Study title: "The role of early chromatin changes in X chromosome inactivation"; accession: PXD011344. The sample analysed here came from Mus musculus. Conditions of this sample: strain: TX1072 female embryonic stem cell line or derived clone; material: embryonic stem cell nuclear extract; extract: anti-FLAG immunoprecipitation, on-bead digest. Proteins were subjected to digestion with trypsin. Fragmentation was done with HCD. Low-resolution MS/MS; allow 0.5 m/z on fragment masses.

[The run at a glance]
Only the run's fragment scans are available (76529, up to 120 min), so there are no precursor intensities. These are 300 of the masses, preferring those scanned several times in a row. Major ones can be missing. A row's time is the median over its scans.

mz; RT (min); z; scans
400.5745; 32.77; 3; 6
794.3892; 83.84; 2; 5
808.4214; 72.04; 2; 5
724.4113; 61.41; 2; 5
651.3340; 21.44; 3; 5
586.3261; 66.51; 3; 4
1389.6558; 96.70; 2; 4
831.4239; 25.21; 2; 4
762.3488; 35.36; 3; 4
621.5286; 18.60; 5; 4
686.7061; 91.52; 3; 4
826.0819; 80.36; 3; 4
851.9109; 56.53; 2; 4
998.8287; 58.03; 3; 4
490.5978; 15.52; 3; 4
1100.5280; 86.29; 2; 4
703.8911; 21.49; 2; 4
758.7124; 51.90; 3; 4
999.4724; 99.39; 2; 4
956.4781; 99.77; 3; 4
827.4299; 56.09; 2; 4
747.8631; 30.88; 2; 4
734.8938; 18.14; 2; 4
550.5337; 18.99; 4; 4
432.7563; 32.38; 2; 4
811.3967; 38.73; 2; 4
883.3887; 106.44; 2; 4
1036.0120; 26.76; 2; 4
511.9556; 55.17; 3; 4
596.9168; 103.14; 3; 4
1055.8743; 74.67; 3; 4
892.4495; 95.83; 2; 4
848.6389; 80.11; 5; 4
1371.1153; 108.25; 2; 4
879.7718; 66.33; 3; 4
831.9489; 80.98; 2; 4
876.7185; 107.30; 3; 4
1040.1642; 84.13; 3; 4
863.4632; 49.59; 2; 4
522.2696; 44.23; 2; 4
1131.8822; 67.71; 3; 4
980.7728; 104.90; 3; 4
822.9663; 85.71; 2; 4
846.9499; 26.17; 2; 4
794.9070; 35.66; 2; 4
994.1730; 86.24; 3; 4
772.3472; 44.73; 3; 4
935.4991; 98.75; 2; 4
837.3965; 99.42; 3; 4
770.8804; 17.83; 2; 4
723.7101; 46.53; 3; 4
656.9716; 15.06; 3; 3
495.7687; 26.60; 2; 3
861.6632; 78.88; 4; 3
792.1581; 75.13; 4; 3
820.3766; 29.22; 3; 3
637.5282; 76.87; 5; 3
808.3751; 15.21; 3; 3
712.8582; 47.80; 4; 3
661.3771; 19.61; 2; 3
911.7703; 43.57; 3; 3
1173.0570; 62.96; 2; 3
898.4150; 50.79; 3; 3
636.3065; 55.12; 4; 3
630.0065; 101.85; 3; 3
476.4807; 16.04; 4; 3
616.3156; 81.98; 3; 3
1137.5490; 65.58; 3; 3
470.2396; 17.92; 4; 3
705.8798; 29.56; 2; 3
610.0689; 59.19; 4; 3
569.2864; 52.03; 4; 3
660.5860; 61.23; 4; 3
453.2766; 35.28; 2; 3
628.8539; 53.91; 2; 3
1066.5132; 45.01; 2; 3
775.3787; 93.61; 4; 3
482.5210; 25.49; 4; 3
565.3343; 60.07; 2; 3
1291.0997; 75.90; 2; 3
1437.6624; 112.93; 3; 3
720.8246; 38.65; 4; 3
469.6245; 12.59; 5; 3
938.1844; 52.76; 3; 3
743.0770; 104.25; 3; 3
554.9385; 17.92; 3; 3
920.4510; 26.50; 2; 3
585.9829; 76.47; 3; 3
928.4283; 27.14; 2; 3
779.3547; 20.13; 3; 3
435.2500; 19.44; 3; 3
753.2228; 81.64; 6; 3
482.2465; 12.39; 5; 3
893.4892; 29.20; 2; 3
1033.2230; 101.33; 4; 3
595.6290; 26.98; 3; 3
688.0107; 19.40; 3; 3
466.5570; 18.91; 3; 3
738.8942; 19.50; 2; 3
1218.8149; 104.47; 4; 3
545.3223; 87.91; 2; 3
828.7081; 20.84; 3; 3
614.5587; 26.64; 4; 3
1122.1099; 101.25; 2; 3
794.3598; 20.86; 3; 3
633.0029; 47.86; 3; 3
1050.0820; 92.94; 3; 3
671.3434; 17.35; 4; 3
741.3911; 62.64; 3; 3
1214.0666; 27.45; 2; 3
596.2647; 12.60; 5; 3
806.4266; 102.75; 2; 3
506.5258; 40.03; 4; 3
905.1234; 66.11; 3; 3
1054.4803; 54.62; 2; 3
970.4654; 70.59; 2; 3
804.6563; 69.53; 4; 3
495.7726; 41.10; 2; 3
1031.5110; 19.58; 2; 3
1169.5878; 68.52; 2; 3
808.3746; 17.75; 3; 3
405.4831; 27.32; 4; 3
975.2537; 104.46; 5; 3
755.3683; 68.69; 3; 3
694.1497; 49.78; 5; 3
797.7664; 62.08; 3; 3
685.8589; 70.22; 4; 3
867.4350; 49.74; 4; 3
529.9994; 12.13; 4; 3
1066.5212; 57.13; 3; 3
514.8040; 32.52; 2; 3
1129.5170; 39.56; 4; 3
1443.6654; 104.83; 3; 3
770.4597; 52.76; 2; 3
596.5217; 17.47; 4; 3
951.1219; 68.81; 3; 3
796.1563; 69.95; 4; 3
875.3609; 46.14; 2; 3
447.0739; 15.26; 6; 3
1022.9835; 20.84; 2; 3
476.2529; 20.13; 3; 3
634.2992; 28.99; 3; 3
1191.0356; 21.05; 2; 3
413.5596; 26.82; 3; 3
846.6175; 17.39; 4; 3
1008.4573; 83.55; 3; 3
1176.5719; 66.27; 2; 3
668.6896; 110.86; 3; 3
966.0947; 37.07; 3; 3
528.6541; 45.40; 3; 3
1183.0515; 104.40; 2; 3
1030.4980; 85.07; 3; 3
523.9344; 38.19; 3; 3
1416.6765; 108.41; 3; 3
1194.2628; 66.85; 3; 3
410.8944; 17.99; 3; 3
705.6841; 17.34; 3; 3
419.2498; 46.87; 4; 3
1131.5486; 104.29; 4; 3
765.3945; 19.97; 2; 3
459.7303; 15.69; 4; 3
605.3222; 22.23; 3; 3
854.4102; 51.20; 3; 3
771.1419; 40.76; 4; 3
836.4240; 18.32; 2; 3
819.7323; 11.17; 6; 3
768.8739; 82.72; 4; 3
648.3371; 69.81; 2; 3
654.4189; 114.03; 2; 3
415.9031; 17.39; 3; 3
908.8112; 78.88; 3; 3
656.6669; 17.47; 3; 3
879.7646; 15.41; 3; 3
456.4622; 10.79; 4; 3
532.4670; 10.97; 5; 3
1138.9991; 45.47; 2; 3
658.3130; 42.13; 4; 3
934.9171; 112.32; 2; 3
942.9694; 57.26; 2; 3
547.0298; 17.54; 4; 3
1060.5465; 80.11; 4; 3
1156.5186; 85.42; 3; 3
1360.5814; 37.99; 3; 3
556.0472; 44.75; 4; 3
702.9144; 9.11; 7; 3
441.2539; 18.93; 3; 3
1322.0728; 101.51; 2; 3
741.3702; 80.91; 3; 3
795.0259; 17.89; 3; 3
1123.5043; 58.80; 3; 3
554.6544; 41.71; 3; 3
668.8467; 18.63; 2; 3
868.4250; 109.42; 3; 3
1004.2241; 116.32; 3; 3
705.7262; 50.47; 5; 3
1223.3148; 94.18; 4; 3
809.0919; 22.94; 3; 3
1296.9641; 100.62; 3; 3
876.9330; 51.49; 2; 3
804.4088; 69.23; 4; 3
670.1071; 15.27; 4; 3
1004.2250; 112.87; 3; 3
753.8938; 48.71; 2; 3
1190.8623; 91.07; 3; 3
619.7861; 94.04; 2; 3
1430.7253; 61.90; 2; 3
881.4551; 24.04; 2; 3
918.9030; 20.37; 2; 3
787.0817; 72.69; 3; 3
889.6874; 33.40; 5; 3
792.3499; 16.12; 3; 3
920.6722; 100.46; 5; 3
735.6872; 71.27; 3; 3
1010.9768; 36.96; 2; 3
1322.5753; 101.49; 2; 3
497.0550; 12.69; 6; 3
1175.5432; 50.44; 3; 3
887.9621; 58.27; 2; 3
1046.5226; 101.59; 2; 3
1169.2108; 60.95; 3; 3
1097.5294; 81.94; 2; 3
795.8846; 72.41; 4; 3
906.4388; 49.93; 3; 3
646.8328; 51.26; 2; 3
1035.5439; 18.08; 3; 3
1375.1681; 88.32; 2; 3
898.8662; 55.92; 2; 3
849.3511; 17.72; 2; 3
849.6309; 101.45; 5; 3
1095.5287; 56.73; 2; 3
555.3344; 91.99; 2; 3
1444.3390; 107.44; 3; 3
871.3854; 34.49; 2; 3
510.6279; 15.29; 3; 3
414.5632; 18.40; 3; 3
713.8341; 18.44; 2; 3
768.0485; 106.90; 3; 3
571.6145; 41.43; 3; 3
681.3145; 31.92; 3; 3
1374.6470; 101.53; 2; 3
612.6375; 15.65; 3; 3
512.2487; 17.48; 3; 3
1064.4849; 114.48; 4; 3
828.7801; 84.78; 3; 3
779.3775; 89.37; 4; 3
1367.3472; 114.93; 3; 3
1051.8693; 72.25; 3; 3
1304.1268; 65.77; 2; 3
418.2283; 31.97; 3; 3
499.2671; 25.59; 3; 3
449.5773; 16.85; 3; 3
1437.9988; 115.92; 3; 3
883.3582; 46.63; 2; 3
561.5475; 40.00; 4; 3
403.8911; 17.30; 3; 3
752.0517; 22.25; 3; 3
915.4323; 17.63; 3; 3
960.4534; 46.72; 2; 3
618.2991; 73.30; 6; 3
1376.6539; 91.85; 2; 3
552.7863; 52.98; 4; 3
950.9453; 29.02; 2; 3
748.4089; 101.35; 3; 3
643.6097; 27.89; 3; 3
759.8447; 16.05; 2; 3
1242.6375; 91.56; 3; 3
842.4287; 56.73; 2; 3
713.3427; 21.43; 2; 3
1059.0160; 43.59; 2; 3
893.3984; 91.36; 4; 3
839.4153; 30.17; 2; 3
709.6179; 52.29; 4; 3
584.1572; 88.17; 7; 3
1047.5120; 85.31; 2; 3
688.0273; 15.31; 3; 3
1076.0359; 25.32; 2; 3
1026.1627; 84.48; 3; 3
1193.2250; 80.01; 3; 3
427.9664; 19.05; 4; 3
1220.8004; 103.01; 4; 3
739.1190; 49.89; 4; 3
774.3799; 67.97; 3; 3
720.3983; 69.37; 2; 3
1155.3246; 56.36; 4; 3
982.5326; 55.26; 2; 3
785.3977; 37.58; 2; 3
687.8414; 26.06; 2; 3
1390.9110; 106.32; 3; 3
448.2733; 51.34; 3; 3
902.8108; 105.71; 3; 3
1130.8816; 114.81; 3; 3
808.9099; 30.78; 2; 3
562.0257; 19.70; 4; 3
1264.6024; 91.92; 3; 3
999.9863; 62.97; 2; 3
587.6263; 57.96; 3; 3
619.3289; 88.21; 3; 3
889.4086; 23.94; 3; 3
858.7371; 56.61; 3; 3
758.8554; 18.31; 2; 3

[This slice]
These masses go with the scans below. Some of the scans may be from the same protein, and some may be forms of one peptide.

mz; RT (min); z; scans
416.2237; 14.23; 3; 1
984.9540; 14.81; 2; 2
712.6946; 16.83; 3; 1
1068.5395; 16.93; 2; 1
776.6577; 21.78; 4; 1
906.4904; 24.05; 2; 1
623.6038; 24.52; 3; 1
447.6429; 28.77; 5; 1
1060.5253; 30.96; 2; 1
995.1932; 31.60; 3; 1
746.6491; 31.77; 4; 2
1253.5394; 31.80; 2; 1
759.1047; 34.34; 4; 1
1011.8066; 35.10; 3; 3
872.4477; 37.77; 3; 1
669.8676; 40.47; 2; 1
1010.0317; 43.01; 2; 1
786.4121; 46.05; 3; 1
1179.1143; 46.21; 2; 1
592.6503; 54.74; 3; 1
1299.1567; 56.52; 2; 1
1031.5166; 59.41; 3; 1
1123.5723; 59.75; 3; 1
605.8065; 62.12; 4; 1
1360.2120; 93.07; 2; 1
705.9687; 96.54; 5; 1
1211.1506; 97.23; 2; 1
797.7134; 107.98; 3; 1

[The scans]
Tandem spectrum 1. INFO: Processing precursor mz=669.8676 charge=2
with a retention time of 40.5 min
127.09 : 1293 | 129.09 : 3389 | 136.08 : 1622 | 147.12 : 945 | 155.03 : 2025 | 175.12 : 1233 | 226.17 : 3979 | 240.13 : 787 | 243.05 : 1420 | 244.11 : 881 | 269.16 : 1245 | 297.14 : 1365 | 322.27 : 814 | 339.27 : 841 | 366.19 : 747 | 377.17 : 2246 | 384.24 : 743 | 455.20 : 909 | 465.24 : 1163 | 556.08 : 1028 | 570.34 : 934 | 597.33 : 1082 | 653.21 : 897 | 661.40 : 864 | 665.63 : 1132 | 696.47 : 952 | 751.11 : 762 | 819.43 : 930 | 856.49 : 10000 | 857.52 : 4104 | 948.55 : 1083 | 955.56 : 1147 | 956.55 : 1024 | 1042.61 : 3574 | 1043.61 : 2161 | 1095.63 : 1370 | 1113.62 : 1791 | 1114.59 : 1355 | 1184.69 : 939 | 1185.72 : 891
Best candidate: GPAASVPLQEELK
Match confidence: near certain
Also possible: none
Peak labels: 127.09 (a2), 129.09 (y1-H2O), 147.12 (y1), 155.03 (b2), 226.17 (b3), 269.16 (a4), 297.14 (b4), 366.19 (b5-H2O), 384.24 (b5), 465.24 (b6-H2O), 856.49 (y7), 857.52 (y7 M+1), 955.56 (y8), 1042.61 (y9), 1043.61 (y9 M+1), 1095.63 (y10-H2O), 1113.62 (y10), 1114.59 (y10 M+1), 1184.69 (y11)

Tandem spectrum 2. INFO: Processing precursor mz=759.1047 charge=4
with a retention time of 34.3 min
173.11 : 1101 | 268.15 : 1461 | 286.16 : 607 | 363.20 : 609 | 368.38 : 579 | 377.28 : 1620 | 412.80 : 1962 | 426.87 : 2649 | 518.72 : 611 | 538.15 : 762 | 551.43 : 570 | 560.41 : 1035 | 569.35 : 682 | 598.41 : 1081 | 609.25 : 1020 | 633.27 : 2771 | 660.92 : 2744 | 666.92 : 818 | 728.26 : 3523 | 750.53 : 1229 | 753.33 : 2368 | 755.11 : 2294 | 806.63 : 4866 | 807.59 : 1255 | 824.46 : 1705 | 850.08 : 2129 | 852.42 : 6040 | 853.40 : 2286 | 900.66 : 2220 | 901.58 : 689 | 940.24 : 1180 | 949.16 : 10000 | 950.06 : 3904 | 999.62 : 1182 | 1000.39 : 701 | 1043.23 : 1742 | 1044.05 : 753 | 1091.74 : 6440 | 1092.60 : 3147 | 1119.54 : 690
Best candidate: EGTGRDHVPSTPTSPFGDSMESSTELRR
Match confidence: very likely
Also possible: none
Peak labels: 173.11 (b4++), 377.28 (b7++), 426.87 (b8++), 518.72 (b10++), 538.15 (y14+++), 569.35 (b11++), 598.41 (y10++ or b6-H2O), 633.27 (y17+++), 666.92 (y18+++), 728.26 (y20+++), 753.33 (b7), 806.63 (y14++), 824.46 (a8), 850.08 (y15++), 852.42 (b8), 853.40 (b8 M+1), 900.66 (y16++), 949.16 (y17++), 999.62 (y18++), 1043.23 (y19++), 1091.74 (y20++), 1119.54 (b11-H2O)

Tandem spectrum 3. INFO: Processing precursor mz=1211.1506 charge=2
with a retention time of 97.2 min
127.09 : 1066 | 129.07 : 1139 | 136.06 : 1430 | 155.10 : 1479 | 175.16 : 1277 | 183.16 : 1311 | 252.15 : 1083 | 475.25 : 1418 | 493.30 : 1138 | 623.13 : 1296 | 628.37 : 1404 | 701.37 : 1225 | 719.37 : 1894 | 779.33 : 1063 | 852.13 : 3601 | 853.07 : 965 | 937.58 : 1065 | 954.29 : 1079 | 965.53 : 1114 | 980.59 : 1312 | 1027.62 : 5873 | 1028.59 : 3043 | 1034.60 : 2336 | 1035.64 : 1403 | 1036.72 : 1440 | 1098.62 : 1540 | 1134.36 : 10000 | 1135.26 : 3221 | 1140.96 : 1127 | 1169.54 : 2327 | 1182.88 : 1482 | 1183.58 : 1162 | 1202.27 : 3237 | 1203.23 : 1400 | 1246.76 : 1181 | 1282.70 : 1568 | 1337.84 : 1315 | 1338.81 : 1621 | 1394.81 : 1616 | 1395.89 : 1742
Best candidate: GPPPGSPEPPILLAAPPVASACLGGR
Match confidence: very likely
Also possible: none
Peak labels: 127.09 (a2), 155.10 (b2), 175.16 (y1), 252.15 (b3), 475.25 (b6-H2O), 493.30 (b6), 701.37 (b8-H2O), 719.37 (b8), 852.13 (y18++), 965.53 (y20++), 1027.62 (y11), 1028.59 (y11 M+1), 1098.62 (y12), 1134.36 (y24++), 1169.54 (y13), 1182.88 (y25++), 1202.27 (parent-H2O++), 1282.70 (y14), 1394.81 (b15), 1395.89 (y15)

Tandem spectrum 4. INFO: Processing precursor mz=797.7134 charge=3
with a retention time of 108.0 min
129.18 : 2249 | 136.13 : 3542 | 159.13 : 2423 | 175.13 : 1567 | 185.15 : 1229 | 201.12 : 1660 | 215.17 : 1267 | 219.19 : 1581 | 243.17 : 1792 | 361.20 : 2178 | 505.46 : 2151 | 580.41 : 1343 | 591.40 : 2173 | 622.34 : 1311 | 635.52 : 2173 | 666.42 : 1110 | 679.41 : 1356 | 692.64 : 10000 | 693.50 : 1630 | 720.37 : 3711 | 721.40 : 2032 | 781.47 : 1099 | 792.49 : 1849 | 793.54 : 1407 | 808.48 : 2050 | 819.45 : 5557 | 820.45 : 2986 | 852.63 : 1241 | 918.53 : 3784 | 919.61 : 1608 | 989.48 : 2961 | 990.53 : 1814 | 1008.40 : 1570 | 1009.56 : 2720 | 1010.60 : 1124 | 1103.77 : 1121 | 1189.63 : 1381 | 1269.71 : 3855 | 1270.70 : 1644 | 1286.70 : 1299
Best candidate: IETDYWPCPPSLAVVETEWR
Match confidence: near certain
Also possible: none
Peak labels: 136.13 (Y immonium), 159.13 (W immonium), 175.13 (y1), 215.17 (a2), 243.17 (b2), 361.20 (y2), 591.40 (y4), 622.34 (b5), 692.64 (y12++), 720.37 (y5), 721.40 (y5 M+1), 792.49 (y14++), 808.48 (b6), 819.45 (y6), 820.45 (y6 M+1), 918.53 (y7), 919.61 (y7 M+1), 989.48 (y8), 990.53 (y8 M+1), 1008.40 (b8), 1189.63 (y10), 1269.71 (y11-NH3), 1270.70 (y11-NH3 M+1), 1286.70 (y11)

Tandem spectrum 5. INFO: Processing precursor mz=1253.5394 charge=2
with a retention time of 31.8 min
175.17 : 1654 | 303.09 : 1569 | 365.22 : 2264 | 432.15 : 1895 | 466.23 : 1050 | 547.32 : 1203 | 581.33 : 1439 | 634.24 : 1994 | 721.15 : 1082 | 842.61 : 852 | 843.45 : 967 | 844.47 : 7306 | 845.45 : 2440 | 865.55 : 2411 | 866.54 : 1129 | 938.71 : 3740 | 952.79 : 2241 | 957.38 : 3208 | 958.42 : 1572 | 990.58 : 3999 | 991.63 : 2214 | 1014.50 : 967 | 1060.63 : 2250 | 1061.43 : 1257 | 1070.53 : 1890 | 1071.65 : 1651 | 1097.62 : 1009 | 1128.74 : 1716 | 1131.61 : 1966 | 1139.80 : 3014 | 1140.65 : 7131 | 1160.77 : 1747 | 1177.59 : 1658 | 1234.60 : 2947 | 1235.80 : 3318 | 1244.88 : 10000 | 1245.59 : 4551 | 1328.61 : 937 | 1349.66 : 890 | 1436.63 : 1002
Best candidate: INHTDSSSDLSDCASEPLSDEQR
Match confidence: near certain
Also possible: none
Peak labels: 175.17 (y1), 303.09 (y2), 365.22 (b3), 432.15 (y3), 466.23 (b4), 547.32 (y4), 581.33 (b5), 634.24 (y5), 844.47 (y7), 845.45 (y7 M+1), 957.38 (b9), 958.42 (b9 M+1), 1060.63 (y9), 1070.53 (b10), 1131.61 (y10), 1139.80 (y21++), 1234.60 (y11), 1244.88 (parent-H2O++), 1349.66 (y12), 1436.63 (y13)

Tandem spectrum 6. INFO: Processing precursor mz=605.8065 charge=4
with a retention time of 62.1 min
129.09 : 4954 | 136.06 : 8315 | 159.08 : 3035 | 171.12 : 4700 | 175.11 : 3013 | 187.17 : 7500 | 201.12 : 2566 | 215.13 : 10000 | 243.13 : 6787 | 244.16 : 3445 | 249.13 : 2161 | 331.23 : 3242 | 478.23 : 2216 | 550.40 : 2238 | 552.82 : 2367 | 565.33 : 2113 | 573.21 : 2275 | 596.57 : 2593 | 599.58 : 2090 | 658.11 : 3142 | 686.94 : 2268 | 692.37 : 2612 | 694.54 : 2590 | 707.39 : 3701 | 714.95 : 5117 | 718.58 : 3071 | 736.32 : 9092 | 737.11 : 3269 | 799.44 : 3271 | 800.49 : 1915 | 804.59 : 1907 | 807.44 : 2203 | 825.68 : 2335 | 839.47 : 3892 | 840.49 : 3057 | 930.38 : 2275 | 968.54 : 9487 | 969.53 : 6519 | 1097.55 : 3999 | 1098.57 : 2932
Best candidate: LEQLEEKTEKSLGELDSSAEGK
Match confidence: very likely
Also possible: none
Peak labels: 129.09 (y1-H2O), 215.13 (a2), 243.13 (b2), 658.11 (b11++), 714.95 (b12++)

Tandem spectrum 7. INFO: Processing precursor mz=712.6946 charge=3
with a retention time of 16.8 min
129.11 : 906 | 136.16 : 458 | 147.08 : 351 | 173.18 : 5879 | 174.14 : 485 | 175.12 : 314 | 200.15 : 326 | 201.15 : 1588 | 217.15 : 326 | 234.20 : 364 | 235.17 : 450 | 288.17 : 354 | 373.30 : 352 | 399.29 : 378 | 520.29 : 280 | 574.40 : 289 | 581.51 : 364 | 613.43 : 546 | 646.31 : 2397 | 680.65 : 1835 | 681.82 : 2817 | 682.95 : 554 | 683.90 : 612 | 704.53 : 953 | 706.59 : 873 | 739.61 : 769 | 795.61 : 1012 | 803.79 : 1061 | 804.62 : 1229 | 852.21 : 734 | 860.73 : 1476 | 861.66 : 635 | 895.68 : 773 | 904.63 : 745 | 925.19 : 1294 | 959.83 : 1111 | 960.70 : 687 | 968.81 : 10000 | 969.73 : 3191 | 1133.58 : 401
Best candidate: SISEIEDHNRQLTHELSK
Match confidence: near certain
Also possible: none
Peak labels: 129.11 (y1-H2O), 147.08 (y1), 173.18 (a2), 201.15 (b2), 217.15 (y2-NH3), 234.20 (y2), 288.17 (b3), 399.29 (b4-H2O), 646.31 (b11-H2O++ or y16+++), 681.82 (y11++), 683.90 (y17+++), 739.61 (y12++), 803.79 (y13++), 860.73 (y14++), 895.68 (b15++), 925.19 (y15++), 959.83 (y16-H2O++ or y16-NH3++), 968.81 (y16++)

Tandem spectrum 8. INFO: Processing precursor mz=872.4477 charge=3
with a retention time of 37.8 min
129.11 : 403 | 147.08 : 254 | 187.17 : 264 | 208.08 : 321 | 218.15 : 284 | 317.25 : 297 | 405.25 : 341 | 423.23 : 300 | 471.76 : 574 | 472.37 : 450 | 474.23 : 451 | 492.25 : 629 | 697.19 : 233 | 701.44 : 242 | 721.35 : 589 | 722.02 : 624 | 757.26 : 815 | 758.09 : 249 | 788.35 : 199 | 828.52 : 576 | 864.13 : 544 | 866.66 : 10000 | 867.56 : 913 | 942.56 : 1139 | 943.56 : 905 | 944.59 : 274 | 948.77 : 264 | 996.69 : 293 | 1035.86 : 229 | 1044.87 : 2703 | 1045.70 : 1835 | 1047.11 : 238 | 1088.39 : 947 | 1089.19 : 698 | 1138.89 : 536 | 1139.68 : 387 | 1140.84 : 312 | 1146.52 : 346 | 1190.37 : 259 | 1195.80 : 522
Best candidate: QPLTSPGSVSSSRDSSVPGSPSSIVAK selected as M+1
Match confidence: likely
Also possible: none
Peak labels: 129.11 (y1-H2O), 147.08 (y1), 208.08 (b2-H2O), 218.15 (y2), 317.25 (y3), 471.76 (y10++), 701.44 (y7), 788.35 (y8), 942.56 (y10), 1044.87 (y22++), 1088.39 (y23++), 1138.89 (y24++)

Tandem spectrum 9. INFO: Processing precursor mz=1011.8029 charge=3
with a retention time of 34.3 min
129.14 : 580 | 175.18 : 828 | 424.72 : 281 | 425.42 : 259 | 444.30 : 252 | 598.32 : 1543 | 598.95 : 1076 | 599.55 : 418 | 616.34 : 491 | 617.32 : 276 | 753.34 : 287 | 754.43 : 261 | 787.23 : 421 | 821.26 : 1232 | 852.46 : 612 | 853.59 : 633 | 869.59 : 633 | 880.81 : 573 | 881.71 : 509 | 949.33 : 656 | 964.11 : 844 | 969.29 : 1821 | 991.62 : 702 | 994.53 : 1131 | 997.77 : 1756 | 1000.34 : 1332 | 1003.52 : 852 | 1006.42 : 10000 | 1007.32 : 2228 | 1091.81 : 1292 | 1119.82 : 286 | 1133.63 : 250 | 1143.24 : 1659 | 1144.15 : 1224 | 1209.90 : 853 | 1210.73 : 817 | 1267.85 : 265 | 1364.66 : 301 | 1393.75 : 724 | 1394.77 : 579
Same neutral mass as scan 2, in a different charge state and at about the same time. Shared peaks include scan 2's b7, b8 and y20++.
Best candidate: EGTGRDHVPSTPTSPFGDSMESSTELRR
Match confidence: very likely
Also possible: none
Peak labels: 175.18 (y1), 424.72 (y7++), 444.30 (y3), 598.32 (b6-H2O or y10++), 616.34 (b6), 753.34 (b7), 821.26 (b24+++), 852.46 (b8), 853.59 (b17-H2O++), 1091.81 (y20++), 1209.90 (y22++), 1364.66 (y25-H2O++)

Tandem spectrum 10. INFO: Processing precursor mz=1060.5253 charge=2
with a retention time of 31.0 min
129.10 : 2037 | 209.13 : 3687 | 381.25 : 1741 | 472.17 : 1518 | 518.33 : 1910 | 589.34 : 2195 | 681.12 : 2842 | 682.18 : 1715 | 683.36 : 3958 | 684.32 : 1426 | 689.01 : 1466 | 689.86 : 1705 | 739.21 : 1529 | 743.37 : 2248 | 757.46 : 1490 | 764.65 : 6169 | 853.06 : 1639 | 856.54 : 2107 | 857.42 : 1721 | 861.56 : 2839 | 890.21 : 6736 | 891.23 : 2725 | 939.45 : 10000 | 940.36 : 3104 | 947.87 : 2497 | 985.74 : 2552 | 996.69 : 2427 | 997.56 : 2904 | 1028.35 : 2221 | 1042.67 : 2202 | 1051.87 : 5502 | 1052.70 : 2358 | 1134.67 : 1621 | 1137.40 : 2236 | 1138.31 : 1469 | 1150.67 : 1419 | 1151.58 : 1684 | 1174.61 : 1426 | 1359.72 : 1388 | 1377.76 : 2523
Best candidate: HATGNYVIIMDADLSHHPK selected as M+1
Match confidence: very likely
Also possible: none
Peak labels: 129.10 (y1-H2O), 209.13 (b2), 381.25 (y3), 518.33 (y4), 689.01 (y12++), 743.37 (b7), 856.54 (b8), 1051.87 (parent-NH3++), 1150.67 (y10), 1359.72 (y12-NH3)

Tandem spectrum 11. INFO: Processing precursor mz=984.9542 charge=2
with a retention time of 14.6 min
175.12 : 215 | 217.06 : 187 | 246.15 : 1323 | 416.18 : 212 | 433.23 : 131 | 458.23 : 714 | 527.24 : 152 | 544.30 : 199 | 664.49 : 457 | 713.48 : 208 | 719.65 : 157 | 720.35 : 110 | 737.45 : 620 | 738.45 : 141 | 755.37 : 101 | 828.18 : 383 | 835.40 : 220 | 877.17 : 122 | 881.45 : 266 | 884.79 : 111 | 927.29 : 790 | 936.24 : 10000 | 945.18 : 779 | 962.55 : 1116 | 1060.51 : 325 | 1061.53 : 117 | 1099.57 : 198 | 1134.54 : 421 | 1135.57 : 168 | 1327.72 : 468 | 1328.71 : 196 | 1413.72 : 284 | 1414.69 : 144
Best candidate: unidentified

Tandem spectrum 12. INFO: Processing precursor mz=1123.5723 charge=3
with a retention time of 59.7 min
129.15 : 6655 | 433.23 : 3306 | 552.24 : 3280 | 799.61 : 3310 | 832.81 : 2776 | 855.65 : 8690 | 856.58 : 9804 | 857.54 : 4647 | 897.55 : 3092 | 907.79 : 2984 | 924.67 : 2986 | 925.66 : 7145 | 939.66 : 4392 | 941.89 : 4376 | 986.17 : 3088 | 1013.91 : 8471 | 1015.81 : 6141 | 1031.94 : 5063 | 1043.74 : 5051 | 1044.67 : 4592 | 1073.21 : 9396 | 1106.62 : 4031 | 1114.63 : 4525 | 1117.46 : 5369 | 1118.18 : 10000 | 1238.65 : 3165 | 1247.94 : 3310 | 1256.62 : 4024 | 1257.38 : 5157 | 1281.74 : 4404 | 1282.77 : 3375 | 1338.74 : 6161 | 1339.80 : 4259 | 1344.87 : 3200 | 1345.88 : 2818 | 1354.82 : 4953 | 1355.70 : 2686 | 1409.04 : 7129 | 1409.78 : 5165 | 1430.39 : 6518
Best candidate: FKFEPHQESGWLGDGVSKGPAASVPLQEELK selected as M+1
Match confidence: very likely
Also possible: FKFEPHQESGWLGDGVSKGPAASVPLQ(+0.98)EELK - long shot
Either deamidation, or the instrument picked a heavier isotope.
Peak labels (best match): 129.15 (y1-H2O), 552.24 (b4), 855.65 (y17++), 856.58 (y7), 857.54 (y7 M+1), 907.79 (b16++), 939.66 (y27+++), 941.89 (y19++), 1015.81 (b18++), 1031.94 (y29+++), 1043.74 (b8 or b19++), 1117.46 (parent-H2O+++), 1256.62 (b24++), 1281.74 (y12), 1282.77 (y12 M+1), 1338.74 (y13), 1339.80 (y13 M+1), 1409.04 (y27++)

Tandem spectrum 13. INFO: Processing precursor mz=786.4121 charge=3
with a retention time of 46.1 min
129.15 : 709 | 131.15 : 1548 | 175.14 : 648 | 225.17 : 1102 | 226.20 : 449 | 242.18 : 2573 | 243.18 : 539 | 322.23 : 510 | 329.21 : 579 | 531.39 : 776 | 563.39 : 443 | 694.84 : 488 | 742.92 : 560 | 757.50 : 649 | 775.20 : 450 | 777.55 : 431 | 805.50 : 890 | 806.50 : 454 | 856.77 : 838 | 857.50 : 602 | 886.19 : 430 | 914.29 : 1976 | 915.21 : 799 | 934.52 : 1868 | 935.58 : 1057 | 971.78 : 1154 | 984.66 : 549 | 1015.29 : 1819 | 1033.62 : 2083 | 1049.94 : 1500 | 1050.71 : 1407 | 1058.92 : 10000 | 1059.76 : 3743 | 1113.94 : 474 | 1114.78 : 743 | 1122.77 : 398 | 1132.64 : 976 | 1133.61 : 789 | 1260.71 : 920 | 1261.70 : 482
Best candidate: LQSSDGGPLNKQVVENQQLFR
Match confidence: near certain
Also possible: none
Peak labels: 175.14 (y1), 225.17 (b2-NH3), 242.18 (b2), 322.23 (y2), 329.21 (b3), 531.39 (b5), 563.39 (y4), 694.84 (y11++), 805.50 (y6), 806.50 (y6 M+1), 856.77 (y14++), 914.29 (y16++), 934.52 (y7), 935.58 (y7 M+1), 971.78 (y17++), 1015.29 (y18++), 1033.62 (y8), 1058.92 (y19++), 1122.77 (y20++), 1132.64 (y9), 1133.61 (y9 M+1), 1260.71 (y10), 1261.70 (y10 M+1)

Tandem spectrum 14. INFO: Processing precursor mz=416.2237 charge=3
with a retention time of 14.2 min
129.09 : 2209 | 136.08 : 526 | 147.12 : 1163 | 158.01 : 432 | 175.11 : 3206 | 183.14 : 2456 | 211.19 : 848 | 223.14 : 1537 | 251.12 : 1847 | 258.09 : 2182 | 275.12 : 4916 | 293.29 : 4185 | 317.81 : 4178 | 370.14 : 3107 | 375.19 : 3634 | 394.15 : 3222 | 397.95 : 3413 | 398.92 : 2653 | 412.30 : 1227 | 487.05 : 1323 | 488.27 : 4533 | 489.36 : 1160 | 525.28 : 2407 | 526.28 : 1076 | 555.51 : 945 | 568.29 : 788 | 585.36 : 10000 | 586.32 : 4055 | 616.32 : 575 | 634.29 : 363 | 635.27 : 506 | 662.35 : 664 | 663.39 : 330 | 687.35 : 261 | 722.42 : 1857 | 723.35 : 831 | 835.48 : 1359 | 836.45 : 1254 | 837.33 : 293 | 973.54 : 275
Best candidate: HHHLHPLAER
Match confidence: near certain
Also possible: none
Peak labels: 129.09 (b2-H2O++), 158.01 (y1-NH3), 175.11 (y1), 258.09 (b2-NH3), 275.12 (b2), 293.29 (y5++), 375.19 (y3), 394.15 (b3-H2O), 412.30 (b3), 487.05 (y8++), 488.27 (y4), 489.36 (y4 M+1), 525.28 (b4), 526.28 (b4 M+1), 555.51 (y9++), 568.29 (y5-NH3), 585.36 (y5), 586.32 (y5 M+1), 662.35 (b5), 663.39 (b5 M+1), 722.42 (y6), 723.35 (y6 M+1), 835.48 (y7)

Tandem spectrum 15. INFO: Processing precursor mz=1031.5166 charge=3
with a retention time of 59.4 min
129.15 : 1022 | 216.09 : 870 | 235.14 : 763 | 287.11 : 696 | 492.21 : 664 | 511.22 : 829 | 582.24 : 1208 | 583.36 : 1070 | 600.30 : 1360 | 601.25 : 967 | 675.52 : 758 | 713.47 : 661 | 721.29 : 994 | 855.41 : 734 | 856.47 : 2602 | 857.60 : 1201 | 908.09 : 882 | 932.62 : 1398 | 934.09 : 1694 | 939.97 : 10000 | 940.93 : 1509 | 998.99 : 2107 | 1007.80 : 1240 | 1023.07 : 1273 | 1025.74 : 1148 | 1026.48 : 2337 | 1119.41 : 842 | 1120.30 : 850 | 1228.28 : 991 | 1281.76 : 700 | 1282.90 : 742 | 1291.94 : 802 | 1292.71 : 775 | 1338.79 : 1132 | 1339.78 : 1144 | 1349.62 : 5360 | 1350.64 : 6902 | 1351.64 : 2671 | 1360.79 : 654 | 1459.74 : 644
Best candidate: FEPHQESGWLGDGVSKGPAASVPLQEELK
Match confidence: very likely
Also possible: none
Peak labels: 129.15 (y1-H2O), 511.22 (b4), 713.47 (b21+++), 721.29 (b13++), 855.41 (b7), 856.47 (y7), 857.60 (y7 M+1), 932.62 (y19-H2O++), 939.97 (y27+++), 1026.48 (b20++), 1119.41 (b22++ or y22++), 1281.76 (y12), 1282.90 (y25-H2O++), 1291.94 (y25++), 1338.79 (y13), 1339.78 (y13 M+1)

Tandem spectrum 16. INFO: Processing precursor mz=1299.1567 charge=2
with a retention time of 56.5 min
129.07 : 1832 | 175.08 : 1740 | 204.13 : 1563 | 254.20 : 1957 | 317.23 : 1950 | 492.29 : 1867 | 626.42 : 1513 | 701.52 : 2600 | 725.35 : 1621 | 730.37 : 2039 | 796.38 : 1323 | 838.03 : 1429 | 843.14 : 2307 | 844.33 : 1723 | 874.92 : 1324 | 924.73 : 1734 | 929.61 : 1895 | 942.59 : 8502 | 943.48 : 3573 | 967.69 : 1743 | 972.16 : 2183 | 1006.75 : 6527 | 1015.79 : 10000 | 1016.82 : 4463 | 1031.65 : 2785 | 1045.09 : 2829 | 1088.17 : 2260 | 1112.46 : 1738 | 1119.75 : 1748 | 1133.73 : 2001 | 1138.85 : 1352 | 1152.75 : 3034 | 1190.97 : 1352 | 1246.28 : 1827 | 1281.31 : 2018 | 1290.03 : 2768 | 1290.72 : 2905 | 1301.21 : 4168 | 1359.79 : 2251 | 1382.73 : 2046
Best candidate: (-17.03)-QPLTSPGSVSSSRDSSVPGSPSSIVAK
Match confidence: very likely
Also possible: none
Peak labels: 129.07 (y1-H2O), 317.23 (y3), 492.29 (b5-H2O), 701.52 (y7), 874.92 (y18++), 942.59 (y10), 943.48 (y10 M+1), 967.69 (y20++), 1006.75 (b11-H2O), 1088.17 (y23++), 1138.85 (y24++), 1290.03 (parent-H2O++), 1382.73 (b14)

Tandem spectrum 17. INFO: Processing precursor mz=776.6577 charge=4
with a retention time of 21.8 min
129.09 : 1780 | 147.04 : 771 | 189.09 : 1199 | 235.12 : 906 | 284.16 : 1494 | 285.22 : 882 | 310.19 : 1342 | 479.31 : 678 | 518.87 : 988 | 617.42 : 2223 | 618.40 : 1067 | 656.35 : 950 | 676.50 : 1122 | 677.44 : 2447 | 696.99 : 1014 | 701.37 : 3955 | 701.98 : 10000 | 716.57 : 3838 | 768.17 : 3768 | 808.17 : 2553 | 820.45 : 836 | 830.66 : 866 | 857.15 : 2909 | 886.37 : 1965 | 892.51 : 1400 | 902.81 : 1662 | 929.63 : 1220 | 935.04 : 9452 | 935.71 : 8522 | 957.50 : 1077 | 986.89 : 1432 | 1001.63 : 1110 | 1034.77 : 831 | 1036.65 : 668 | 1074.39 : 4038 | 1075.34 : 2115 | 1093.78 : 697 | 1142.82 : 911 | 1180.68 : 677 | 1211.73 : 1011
Best candidate: TSLPHFHHPETTRPDSNIYKKPPIYK
Match confidence: very likely
Also possible: none
Peak labels: 129.09 (y1-H2O), 147.04 (y1), 189.09 (b2), 284.16 (b3-H2O), 310.19 (y2), 479.31 (b8++), 518.87 (y8++ or b9-H2O++), 617.42 (y5), 618.40 (y5 M+1), 716.57 (y18+++), 808.17 (y20+++), 820.45 (b7), 857.15 (y21+++), 902.81 (y22+++), 935.04 (y23+++), 957.50 (b8), 986.89 (b25+++), 1001.63 (y25+++), 1034.77 (b18++), 1036.65 (y8), 1074.39 (y18++), 1142.82 (y19++)

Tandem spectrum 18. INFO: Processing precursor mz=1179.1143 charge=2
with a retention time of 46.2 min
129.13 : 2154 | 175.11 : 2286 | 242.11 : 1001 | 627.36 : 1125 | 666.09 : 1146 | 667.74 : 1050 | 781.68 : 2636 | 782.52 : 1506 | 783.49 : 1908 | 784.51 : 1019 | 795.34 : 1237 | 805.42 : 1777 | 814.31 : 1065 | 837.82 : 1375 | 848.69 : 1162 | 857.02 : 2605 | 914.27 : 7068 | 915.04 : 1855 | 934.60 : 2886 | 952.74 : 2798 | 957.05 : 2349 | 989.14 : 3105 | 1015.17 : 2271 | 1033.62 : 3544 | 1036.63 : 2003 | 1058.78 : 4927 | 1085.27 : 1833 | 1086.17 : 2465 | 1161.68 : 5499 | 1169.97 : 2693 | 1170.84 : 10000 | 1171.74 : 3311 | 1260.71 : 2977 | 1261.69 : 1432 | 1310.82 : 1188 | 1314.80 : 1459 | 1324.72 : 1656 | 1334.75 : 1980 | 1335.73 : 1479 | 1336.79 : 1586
The same neutral mass as scan 13, at another charge and at about the same time. Recurring here: that scan's y6, y7, y8, y10, y14++, y16++, y18++ and y19++.
Best candidate: LQSSDGGPLNKQVVENQQLFR
Match confidence: very likely
Also possible: none
Peak labels: 175.11 (y1), 242.11 (b2), 627.36 (b7-H2O), 805.42 (y6), 857.02 (y14++), 914.27 (y16++), 934.60 (y7), 1015.17 (y18++), 1033.62 (y8), 1058.78 (y19++), 1169.97 (parent-H2O++), 1260.71 (y10), 1261.69 (y10 M+1), 1324.72 (b13)

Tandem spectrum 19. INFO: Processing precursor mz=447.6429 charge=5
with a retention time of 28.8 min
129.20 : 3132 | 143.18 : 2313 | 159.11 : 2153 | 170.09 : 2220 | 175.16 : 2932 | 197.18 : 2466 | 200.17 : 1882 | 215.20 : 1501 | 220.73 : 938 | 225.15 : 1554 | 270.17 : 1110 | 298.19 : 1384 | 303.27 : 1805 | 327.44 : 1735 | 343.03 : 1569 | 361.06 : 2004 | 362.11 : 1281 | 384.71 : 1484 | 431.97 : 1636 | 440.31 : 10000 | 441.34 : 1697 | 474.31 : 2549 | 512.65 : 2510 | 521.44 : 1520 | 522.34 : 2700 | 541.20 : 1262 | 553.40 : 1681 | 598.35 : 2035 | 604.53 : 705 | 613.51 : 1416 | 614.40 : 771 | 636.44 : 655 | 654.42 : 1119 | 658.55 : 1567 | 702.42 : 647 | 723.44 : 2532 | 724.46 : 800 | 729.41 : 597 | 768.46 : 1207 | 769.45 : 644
Best candidate: WKELEMHSLALQNTLHKR
Match confidence: near certain
Also possible: none
Peak labels: 159.11 (W immonium), 175.16 (y1), 220.73 (y3++), 298.19 (b2-NH3), 303.27 (y2), 361.06 (y9+++), 384.71 (y6++), 440.31 (y3), 441.34 (y3 M+1), 521.44 (b8++), 541.20 (y9++), 553.40 (y4), 604.53 (b10-H2O++), 613.51 (b10++), 636.44 (y5-H2O), 654.42 (y5), 768.46 (y6), 769.45 (y6 M+1)

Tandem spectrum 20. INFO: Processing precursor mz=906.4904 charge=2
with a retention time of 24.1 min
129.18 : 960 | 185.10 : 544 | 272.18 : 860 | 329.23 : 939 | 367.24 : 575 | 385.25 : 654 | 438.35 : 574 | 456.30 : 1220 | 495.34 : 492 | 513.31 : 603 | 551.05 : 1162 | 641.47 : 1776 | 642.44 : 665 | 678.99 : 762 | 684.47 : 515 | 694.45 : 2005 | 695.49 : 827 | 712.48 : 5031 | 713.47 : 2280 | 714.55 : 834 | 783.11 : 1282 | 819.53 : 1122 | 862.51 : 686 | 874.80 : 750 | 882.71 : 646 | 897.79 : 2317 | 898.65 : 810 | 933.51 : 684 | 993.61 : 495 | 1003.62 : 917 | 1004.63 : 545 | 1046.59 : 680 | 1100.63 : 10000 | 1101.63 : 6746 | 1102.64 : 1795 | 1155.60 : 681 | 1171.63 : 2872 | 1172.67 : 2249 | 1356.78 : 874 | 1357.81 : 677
Best candidate: SPSLAGKAPPSPGPPAAPGR
Match confidence: near certain
Also possible: none
Peak labels: 185.10 (b2), 272.18 (b3), 329.23 (y3), 367.24 (b4-H2O), 385.25 (b4), 438.35 (b5-H2O), 456.30 (b5), 495.34 (b6-H2O), 513.31 (b6), 551.05 (y12++), 641.47 (b7), 642.44 (b7 M+1), 678.99 (y15++), 684.47 (a8), 694.45 (b8-H2O), 712.48 (b8), 713.47 (b8 M+1), 819.53 (y9), 897.79 (parent-H2O++), 993.61 (b11), 1003.62 (y11), 1004.63 (y11 M+1), 1100.63 (y12), 1101.63 (y12 M+1), 1171.63 (y13), 1172.67 (y13 M+1), 1356.78 (y15), 1357.81 (y15 M+1)

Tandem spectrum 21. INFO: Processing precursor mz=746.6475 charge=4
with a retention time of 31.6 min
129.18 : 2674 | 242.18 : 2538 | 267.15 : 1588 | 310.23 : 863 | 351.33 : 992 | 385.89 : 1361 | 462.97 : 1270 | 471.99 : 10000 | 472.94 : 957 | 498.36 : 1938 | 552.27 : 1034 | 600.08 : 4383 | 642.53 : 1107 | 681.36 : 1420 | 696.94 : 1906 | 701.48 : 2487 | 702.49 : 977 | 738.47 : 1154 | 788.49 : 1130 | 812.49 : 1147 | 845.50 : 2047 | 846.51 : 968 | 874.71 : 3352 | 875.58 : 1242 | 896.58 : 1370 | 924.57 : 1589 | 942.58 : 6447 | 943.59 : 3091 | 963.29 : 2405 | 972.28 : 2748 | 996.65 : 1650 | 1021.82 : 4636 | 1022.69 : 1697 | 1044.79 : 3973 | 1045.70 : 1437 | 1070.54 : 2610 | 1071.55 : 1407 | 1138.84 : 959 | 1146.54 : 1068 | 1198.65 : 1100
Compared with scan 16, this peptide measures about 386.26 Da heavier. Recurring here: that scan's y7, y10, y18++ and y24++.
Best candidate: LQKQPLTSPGSVSSSRDSSVPGSPSSIVAK
Match confidence: very likely
Also possible: none
Peak labels: 129.18 (y1-H2O), 242.18 (b2), 351.33 (y7++), 471.99 (y10++), 498.36 (b4), 552.27 (b16+++), 696.94 (y22+++ or b14-H2O++), 701.48 (y7), 702.49 (y7 M+1), 788.49 (y8), 845.50 (y9), 846.51 (y9 M+1), 874.71 (y18++), 896.58 (b8), 942.58 (y10), 943.59 (y10 M+1), 972.28 (b19++), 1021.82 (b20++), 1044.79 (y22++), 1070.54 (b21++), 1138.84 (y24++), 1198.65 (y13-NH3)

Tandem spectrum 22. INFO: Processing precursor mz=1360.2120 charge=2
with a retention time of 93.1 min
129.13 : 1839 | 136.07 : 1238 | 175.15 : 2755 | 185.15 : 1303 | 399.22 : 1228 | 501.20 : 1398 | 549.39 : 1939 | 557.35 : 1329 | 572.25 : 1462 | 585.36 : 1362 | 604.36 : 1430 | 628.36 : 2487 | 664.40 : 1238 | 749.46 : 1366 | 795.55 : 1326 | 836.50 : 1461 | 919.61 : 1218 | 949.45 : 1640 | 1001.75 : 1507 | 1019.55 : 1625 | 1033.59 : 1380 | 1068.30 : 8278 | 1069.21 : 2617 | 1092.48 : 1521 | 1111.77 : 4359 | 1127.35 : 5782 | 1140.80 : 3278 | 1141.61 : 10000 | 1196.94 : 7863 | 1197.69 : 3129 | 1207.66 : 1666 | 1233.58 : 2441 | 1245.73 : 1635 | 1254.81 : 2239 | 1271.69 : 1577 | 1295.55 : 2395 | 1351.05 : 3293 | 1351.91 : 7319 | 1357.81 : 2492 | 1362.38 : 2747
Best candidate: IVDGLSPLSHLTESSSFLSTVTSVSR
Match confidence: near certain
Also possible: none
Peak labels: 175.15 (y1), 185.15 (a2), 549.39 (y5), 557.35 (a6), 585.36 (b6), 664.40 (b7-H2O), 749.46 (y7), 795.55 (b8), 836.50 (y8), 919.61 (y17++), 949.45 (y9), 1019.55 (b10), 1068.30 (y20++), 1111.77 (y21++), 1196.94 (y23++), 1233.58 (b12), 1351.05 (parent-H2O++), 1357.81 (y13)

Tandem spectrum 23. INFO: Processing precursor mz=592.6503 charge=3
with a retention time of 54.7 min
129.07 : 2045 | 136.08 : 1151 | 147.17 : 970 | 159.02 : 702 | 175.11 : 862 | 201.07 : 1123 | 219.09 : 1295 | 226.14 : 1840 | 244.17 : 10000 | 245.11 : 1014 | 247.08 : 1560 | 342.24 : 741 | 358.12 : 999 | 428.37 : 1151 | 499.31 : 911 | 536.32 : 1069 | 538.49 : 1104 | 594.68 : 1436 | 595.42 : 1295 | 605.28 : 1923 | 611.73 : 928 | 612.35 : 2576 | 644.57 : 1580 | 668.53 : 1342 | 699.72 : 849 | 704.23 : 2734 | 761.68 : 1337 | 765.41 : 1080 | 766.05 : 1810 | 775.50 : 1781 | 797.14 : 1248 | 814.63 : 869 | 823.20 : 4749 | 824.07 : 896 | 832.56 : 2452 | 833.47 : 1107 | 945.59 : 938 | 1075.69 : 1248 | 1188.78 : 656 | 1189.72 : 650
Best candidate: MDNQVLGYKDLAAIPK
Match confidence: near certain
Also possible: none
Peak labels: 129.07 (y1-H2O), 136.08 (Y immonium), 147.17 (y1), 219.09 (a2), 226.14 (y2-H2O), 244.17 (y2), 247.08 (b2), 428.37 (y4 or y8++), 499.31 (y5), 538.49 (y10++), 612.35 (y6), 644.57 (y12++), 765.41 (y14++), 823.20 (y15++), 1075.69 (y10), 1188.78 (y11)

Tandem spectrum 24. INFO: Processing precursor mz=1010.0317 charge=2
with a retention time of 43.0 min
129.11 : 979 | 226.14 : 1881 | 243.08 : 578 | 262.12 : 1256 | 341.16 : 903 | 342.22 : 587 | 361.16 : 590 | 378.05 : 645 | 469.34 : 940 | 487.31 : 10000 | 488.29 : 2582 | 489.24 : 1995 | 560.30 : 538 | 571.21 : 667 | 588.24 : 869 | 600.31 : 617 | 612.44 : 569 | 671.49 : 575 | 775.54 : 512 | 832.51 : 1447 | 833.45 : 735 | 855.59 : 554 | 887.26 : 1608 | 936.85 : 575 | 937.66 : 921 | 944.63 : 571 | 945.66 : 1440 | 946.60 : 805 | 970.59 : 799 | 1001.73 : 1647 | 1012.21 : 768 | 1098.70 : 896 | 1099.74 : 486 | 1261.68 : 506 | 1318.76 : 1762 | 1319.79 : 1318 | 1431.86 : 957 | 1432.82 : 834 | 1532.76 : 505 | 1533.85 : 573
Against scan 23, the neutral mass is about 243.12 Da heavier. Shifted by that mass, divided by the ion's charge: that scan's y2 to 487.31 (y4 here), y6 to 855.59 (y8 here), y10 to 1318.76 (y12 here), y11 to 1431.86 (y13 here), y14++ to 887.26 (y16++ here).
Best candidate: MDNQVLGYKDLAAIPKDK
Match confidence: near certain
Also possible: none
Peak labels: 129.11 (y1-H2O), 262.12 (y2), 361.16 (b3), 469.34 (y4-H2O), 487.31 (y4), 488.29 (y4 M+1), 489.24 (b4), 560.30 (a5), 571.21 (b5-NH3), 588.24 (b5), 600.31 (y5), 671.49 (y6), 855.59 (y8), 887.26 (y16++), 944.63 (y17++), 970.59 (y9), 1098.70 (y10), 1099.74 (y10 M+1), 1261.68 (y11), 1318.76 (y12), 1319.79 (y12 M+1), 1431.86 (y13), 1432.82 (y13 M+1), 1532.76 (b14), 1533.85 (b14 M+1)

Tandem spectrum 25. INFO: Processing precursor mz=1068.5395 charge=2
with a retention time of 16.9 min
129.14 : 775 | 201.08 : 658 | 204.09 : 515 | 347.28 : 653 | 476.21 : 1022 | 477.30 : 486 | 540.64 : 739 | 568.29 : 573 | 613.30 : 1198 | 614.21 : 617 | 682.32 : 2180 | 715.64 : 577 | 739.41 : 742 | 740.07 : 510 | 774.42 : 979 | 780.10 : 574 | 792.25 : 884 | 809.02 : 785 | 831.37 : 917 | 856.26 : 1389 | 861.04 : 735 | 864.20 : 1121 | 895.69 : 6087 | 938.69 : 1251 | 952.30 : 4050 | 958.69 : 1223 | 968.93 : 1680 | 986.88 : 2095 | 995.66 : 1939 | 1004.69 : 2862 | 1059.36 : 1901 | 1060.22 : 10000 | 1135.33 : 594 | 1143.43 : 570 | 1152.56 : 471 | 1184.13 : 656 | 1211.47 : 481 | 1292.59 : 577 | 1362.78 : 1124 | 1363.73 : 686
The same neutral mass as scan 7, in a different charge state and at about the same time. Recurring here: that scan's b2, b15++, y12++ and y16++.
Best candidate: SISEIEDHNRQLTHELSK
Match confidence: very likely
Also possible: none
Peak labels: 129.14 (y1-H2O), 201.08 (b2), 347.28 (y3), 476.21 (y4), 613.30 (y5), 614.21 (y5 M+1), 682.32 (y11++), 739.41 (y12++), 774.42 (b7), 831.37 (b14++), 895.69 (b15++), 938.69 (y8-NH3), 952.30 (b16++), 968.93 (y16++), 995.66 (b17++), 1059.36 (parent-H2O++), 1292.59 (b11-NH3), 1362.78 (y11), 1363.73 (y11 M+1)

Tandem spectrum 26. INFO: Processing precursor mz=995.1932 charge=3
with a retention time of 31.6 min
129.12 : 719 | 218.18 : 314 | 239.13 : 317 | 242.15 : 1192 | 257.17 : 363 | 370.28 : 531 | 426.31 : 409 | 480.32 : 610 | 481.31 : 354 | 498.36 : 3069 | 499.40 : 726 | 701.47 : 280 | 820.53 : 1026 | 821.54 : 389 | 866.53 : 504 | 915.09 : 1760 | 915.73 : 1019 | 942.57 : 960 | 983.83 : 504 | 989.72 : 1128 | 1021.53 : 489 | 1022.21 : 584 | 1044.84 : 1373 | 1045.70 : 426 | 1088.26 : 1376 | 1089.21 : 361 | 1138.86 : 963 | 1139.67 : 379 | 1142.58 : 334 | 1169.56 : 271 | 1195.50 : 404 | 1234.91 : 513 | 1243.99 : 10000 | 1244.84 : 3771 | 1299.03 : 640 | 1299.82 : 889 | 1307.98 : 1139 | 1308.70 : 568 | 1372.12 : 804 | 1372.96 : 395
Same neutral mass as scan 21, in a different charge state and at about the same time. The peaks in common include scan 21's b2, b4, b20++, y7, y10, y22++ and y24++.
Best candidate: LQKQPLTSPGSVSSSRDSSVPGSPSSIVAK
Match confidence: very likely
Also possible: none
Peak labels: 129.12 (y1-H2O), 218.18 (y2), 242.15 (b2), 370.28 (b3), 480.32 (b4-H2O), 498.36 (b4), 701.47 (y7), 915.09 (y28+++ or y19-H2O++), 942.57 (y10), 1021.53 (b20++), 1044.84 (y22++), 1088.26 (y23++), 1138.86 (y24++), 1142.58 (b23++), 1195.50 (y25++), 1243.99 (y26++), 1307.98 (y27++), 1372.12 (y28++)

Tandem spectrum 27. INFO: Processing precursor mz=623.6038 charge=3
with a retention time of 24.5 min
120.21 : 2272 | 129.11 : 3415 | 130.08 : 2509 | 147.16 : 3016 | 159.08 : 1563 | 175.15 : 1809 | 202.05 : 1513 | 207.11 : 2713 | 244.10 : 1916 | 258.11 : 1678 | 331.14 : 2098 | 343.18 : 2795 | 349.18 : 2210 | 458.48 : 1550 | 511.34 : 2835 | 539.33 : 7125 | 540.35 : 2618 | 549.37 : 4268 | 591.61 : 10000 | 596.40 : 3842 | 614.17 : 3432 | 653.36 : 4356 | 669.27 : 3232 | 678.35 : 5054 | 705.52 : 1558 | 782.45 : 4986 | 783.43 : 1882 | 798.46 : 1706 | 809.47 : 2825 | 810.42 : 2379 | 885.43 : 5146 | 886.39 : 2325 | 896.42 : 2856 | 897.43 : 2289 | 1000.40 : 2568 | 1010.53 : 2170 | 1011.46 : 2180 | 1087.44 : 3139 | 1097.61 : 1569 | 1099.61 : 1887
Best candidate: REGPVGGESDSEDMFEK
Match confidence: near certain
Also possible: none
Peak labels: 120.21 (F immonium), 129.11 (a1 or y1-H2O), 147.16 (y1), 258.11 (a2 or y2-H2O), 343.18 (b3), 511.34 (a5), 539.33 (b5), 540.35 (b5 M+1), 596.40 (b6), 653.36 (b7), 669.27 (y5), 782.45 (b8), 783.43 (b8 M+1), 798.46 (y6), 885.43 (y7), 886.39 (y7 M+1), 1000.40 (y8), 1087.44 (y9)

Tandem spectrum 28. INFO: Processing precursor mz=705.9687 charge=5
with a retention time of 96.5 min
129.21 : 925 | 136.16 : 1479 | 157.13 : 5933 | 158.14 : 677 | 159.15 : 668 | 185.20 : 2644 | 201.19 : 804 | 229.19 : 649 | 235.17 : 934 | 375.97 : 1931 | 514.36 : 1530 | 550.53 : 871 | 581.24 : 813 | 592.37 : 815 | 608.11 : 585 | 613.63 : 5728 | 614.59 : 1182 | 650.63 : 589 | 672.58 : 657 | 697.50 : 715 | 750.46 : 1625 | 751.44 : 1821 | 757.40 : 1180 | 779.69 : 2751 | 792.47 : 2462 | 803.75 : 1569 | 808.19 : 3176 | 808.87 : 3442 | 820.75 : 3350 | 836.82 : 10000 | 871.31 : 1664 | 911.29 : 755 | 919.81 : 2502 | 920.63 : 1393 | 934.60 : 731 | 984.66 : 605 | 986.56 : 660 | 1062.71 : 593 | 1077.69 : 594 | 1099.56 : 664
Best candidate: AILDIERPDLM(+15.99)IYEPHFTYSLLEHVELPR
Match confidence: very likely
Also possible: none
Peak labels: 136.16 (Y immonium), 157.13 (a2 or y1-H2O), 185.20 (b2), 375.97 (y6++), 514.36 (y4), 581.24 (y14+++), 613.63 (y5 or y15+++), 750.46 (y6), 808.19 (b20+++), 871.31 (y14++), 919.81 (y15++)

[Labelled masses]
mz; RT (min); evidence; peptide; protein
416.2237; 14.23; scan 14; HHHLHPLAER; Mtcl1
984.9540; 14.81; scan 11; unlabelled; -
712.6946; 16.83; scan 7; SISEIEDHNRQLTHELSK; Mtcl1
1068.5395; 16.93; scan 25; SISEIEDHNRQLTHELSK; Mtcl1
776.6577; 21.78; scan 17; TSLPHFHHPETTRPDSNIYKKPPIYK; Dmtn
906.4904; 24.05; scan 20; SPSLAGKAPPSPGPPAAPGR; Mtcl1
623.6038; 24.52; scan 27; REGPVGGESDSEDMFEK; Mtcl1
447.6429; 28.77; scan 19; WKELEMHSLALQNTLHKR; Mtcl1
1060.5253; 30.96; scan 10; HATGNYVIIMDADLSHHPK selected as M+1; Dpm1
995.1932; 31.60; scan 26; LQKQPLTSPGSVSSSRDSSVPGSPSSIVAK; Dmtn
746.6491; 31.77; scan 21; LQKQPLTSPGSVSSSRDSSVPGSPSSIVAK; Dmtn
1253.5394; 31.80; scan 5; INHTDSSSDLSDCASEPLSDEQR; Mtcl1
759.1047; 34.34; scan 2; EGTGRDHVPSTPTSPFGDSMESSTELRR; Mtcl1
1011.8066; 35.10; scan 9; EGTGRDHVPSTPTSPFGDSMESSTELRR; Mtcl1
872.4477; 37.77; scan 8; QPLTSPGSVSSSRDSSVPGSPSSIVAK selected as M+1 (uncertain); Dmtn, if the peptide is right
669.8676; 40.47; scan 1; GPAASVPLQEELK; Mtcl1
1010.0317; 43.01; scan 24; MDNQVLGYKDLAAIPKDK; Dmtn
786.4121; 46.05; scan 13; LQSSDGGPLNKQVVENQQLFR; Mtcl1
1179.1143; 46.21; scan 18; LQSSDGGPLNKQVVENQQLFR; Mtcl1
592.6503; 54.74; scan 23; MDNQVLGYKDLAAIPK; Dmtn
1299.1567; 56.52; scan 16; (-17.03)-QPLTSPGSVSSSRDSSVPGSPSSIVAK; Dmtn
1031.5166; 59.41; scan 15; FEPHQESGWLGDGVSKGPAASVPLQEELK; Mtcl1
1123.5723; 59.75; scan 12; FKFEPHQESGWLGDGVSKGPAASVPLQEELK selected as M+1; Mtcl1
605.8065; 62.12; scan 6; LEQLEEKTEKSLGELDSSAEGK; Mtcl1
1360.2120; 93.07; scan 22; IVDGLSPLSHLTESSSFLSTVTSVSR; Mtcl1
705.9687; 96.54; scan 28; AILDIERPDLM(+15.99)IYEPHFTYSLLEHVELPR; Dmtn
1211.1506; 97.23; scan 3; GPPPGSPEPPILLAAPPVASACLGGR; Mtcl1
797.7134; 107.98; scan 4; IETDYWPCPPSLAVVETEWR; Dmtn

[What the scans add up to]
- Scans 1, 2, 3, 5, 6, 7, 9, 12, 13, 14, 15, 18, 19, 20, 22, 25 and 27: 14 peptides of Microtubule cross-linking factor 1 (Mtcl1, Q3UHU5). These scans cover residues 26-35, 74-93, 195-217, 250-275, 601-628, 643-691, 760-776, 886-911, 991-1008, 1112-1132 and 1177-1198 of its 1945 residues.
- Scans 4, 16, 17, 21, 23, 24, 26 and 28: 7 peptides of Dematin (Dmtn, Q9WV69). These scans cover residues 4-80, 123-148 and 187-206 of its 405 residues. Scan 8 may belong here too.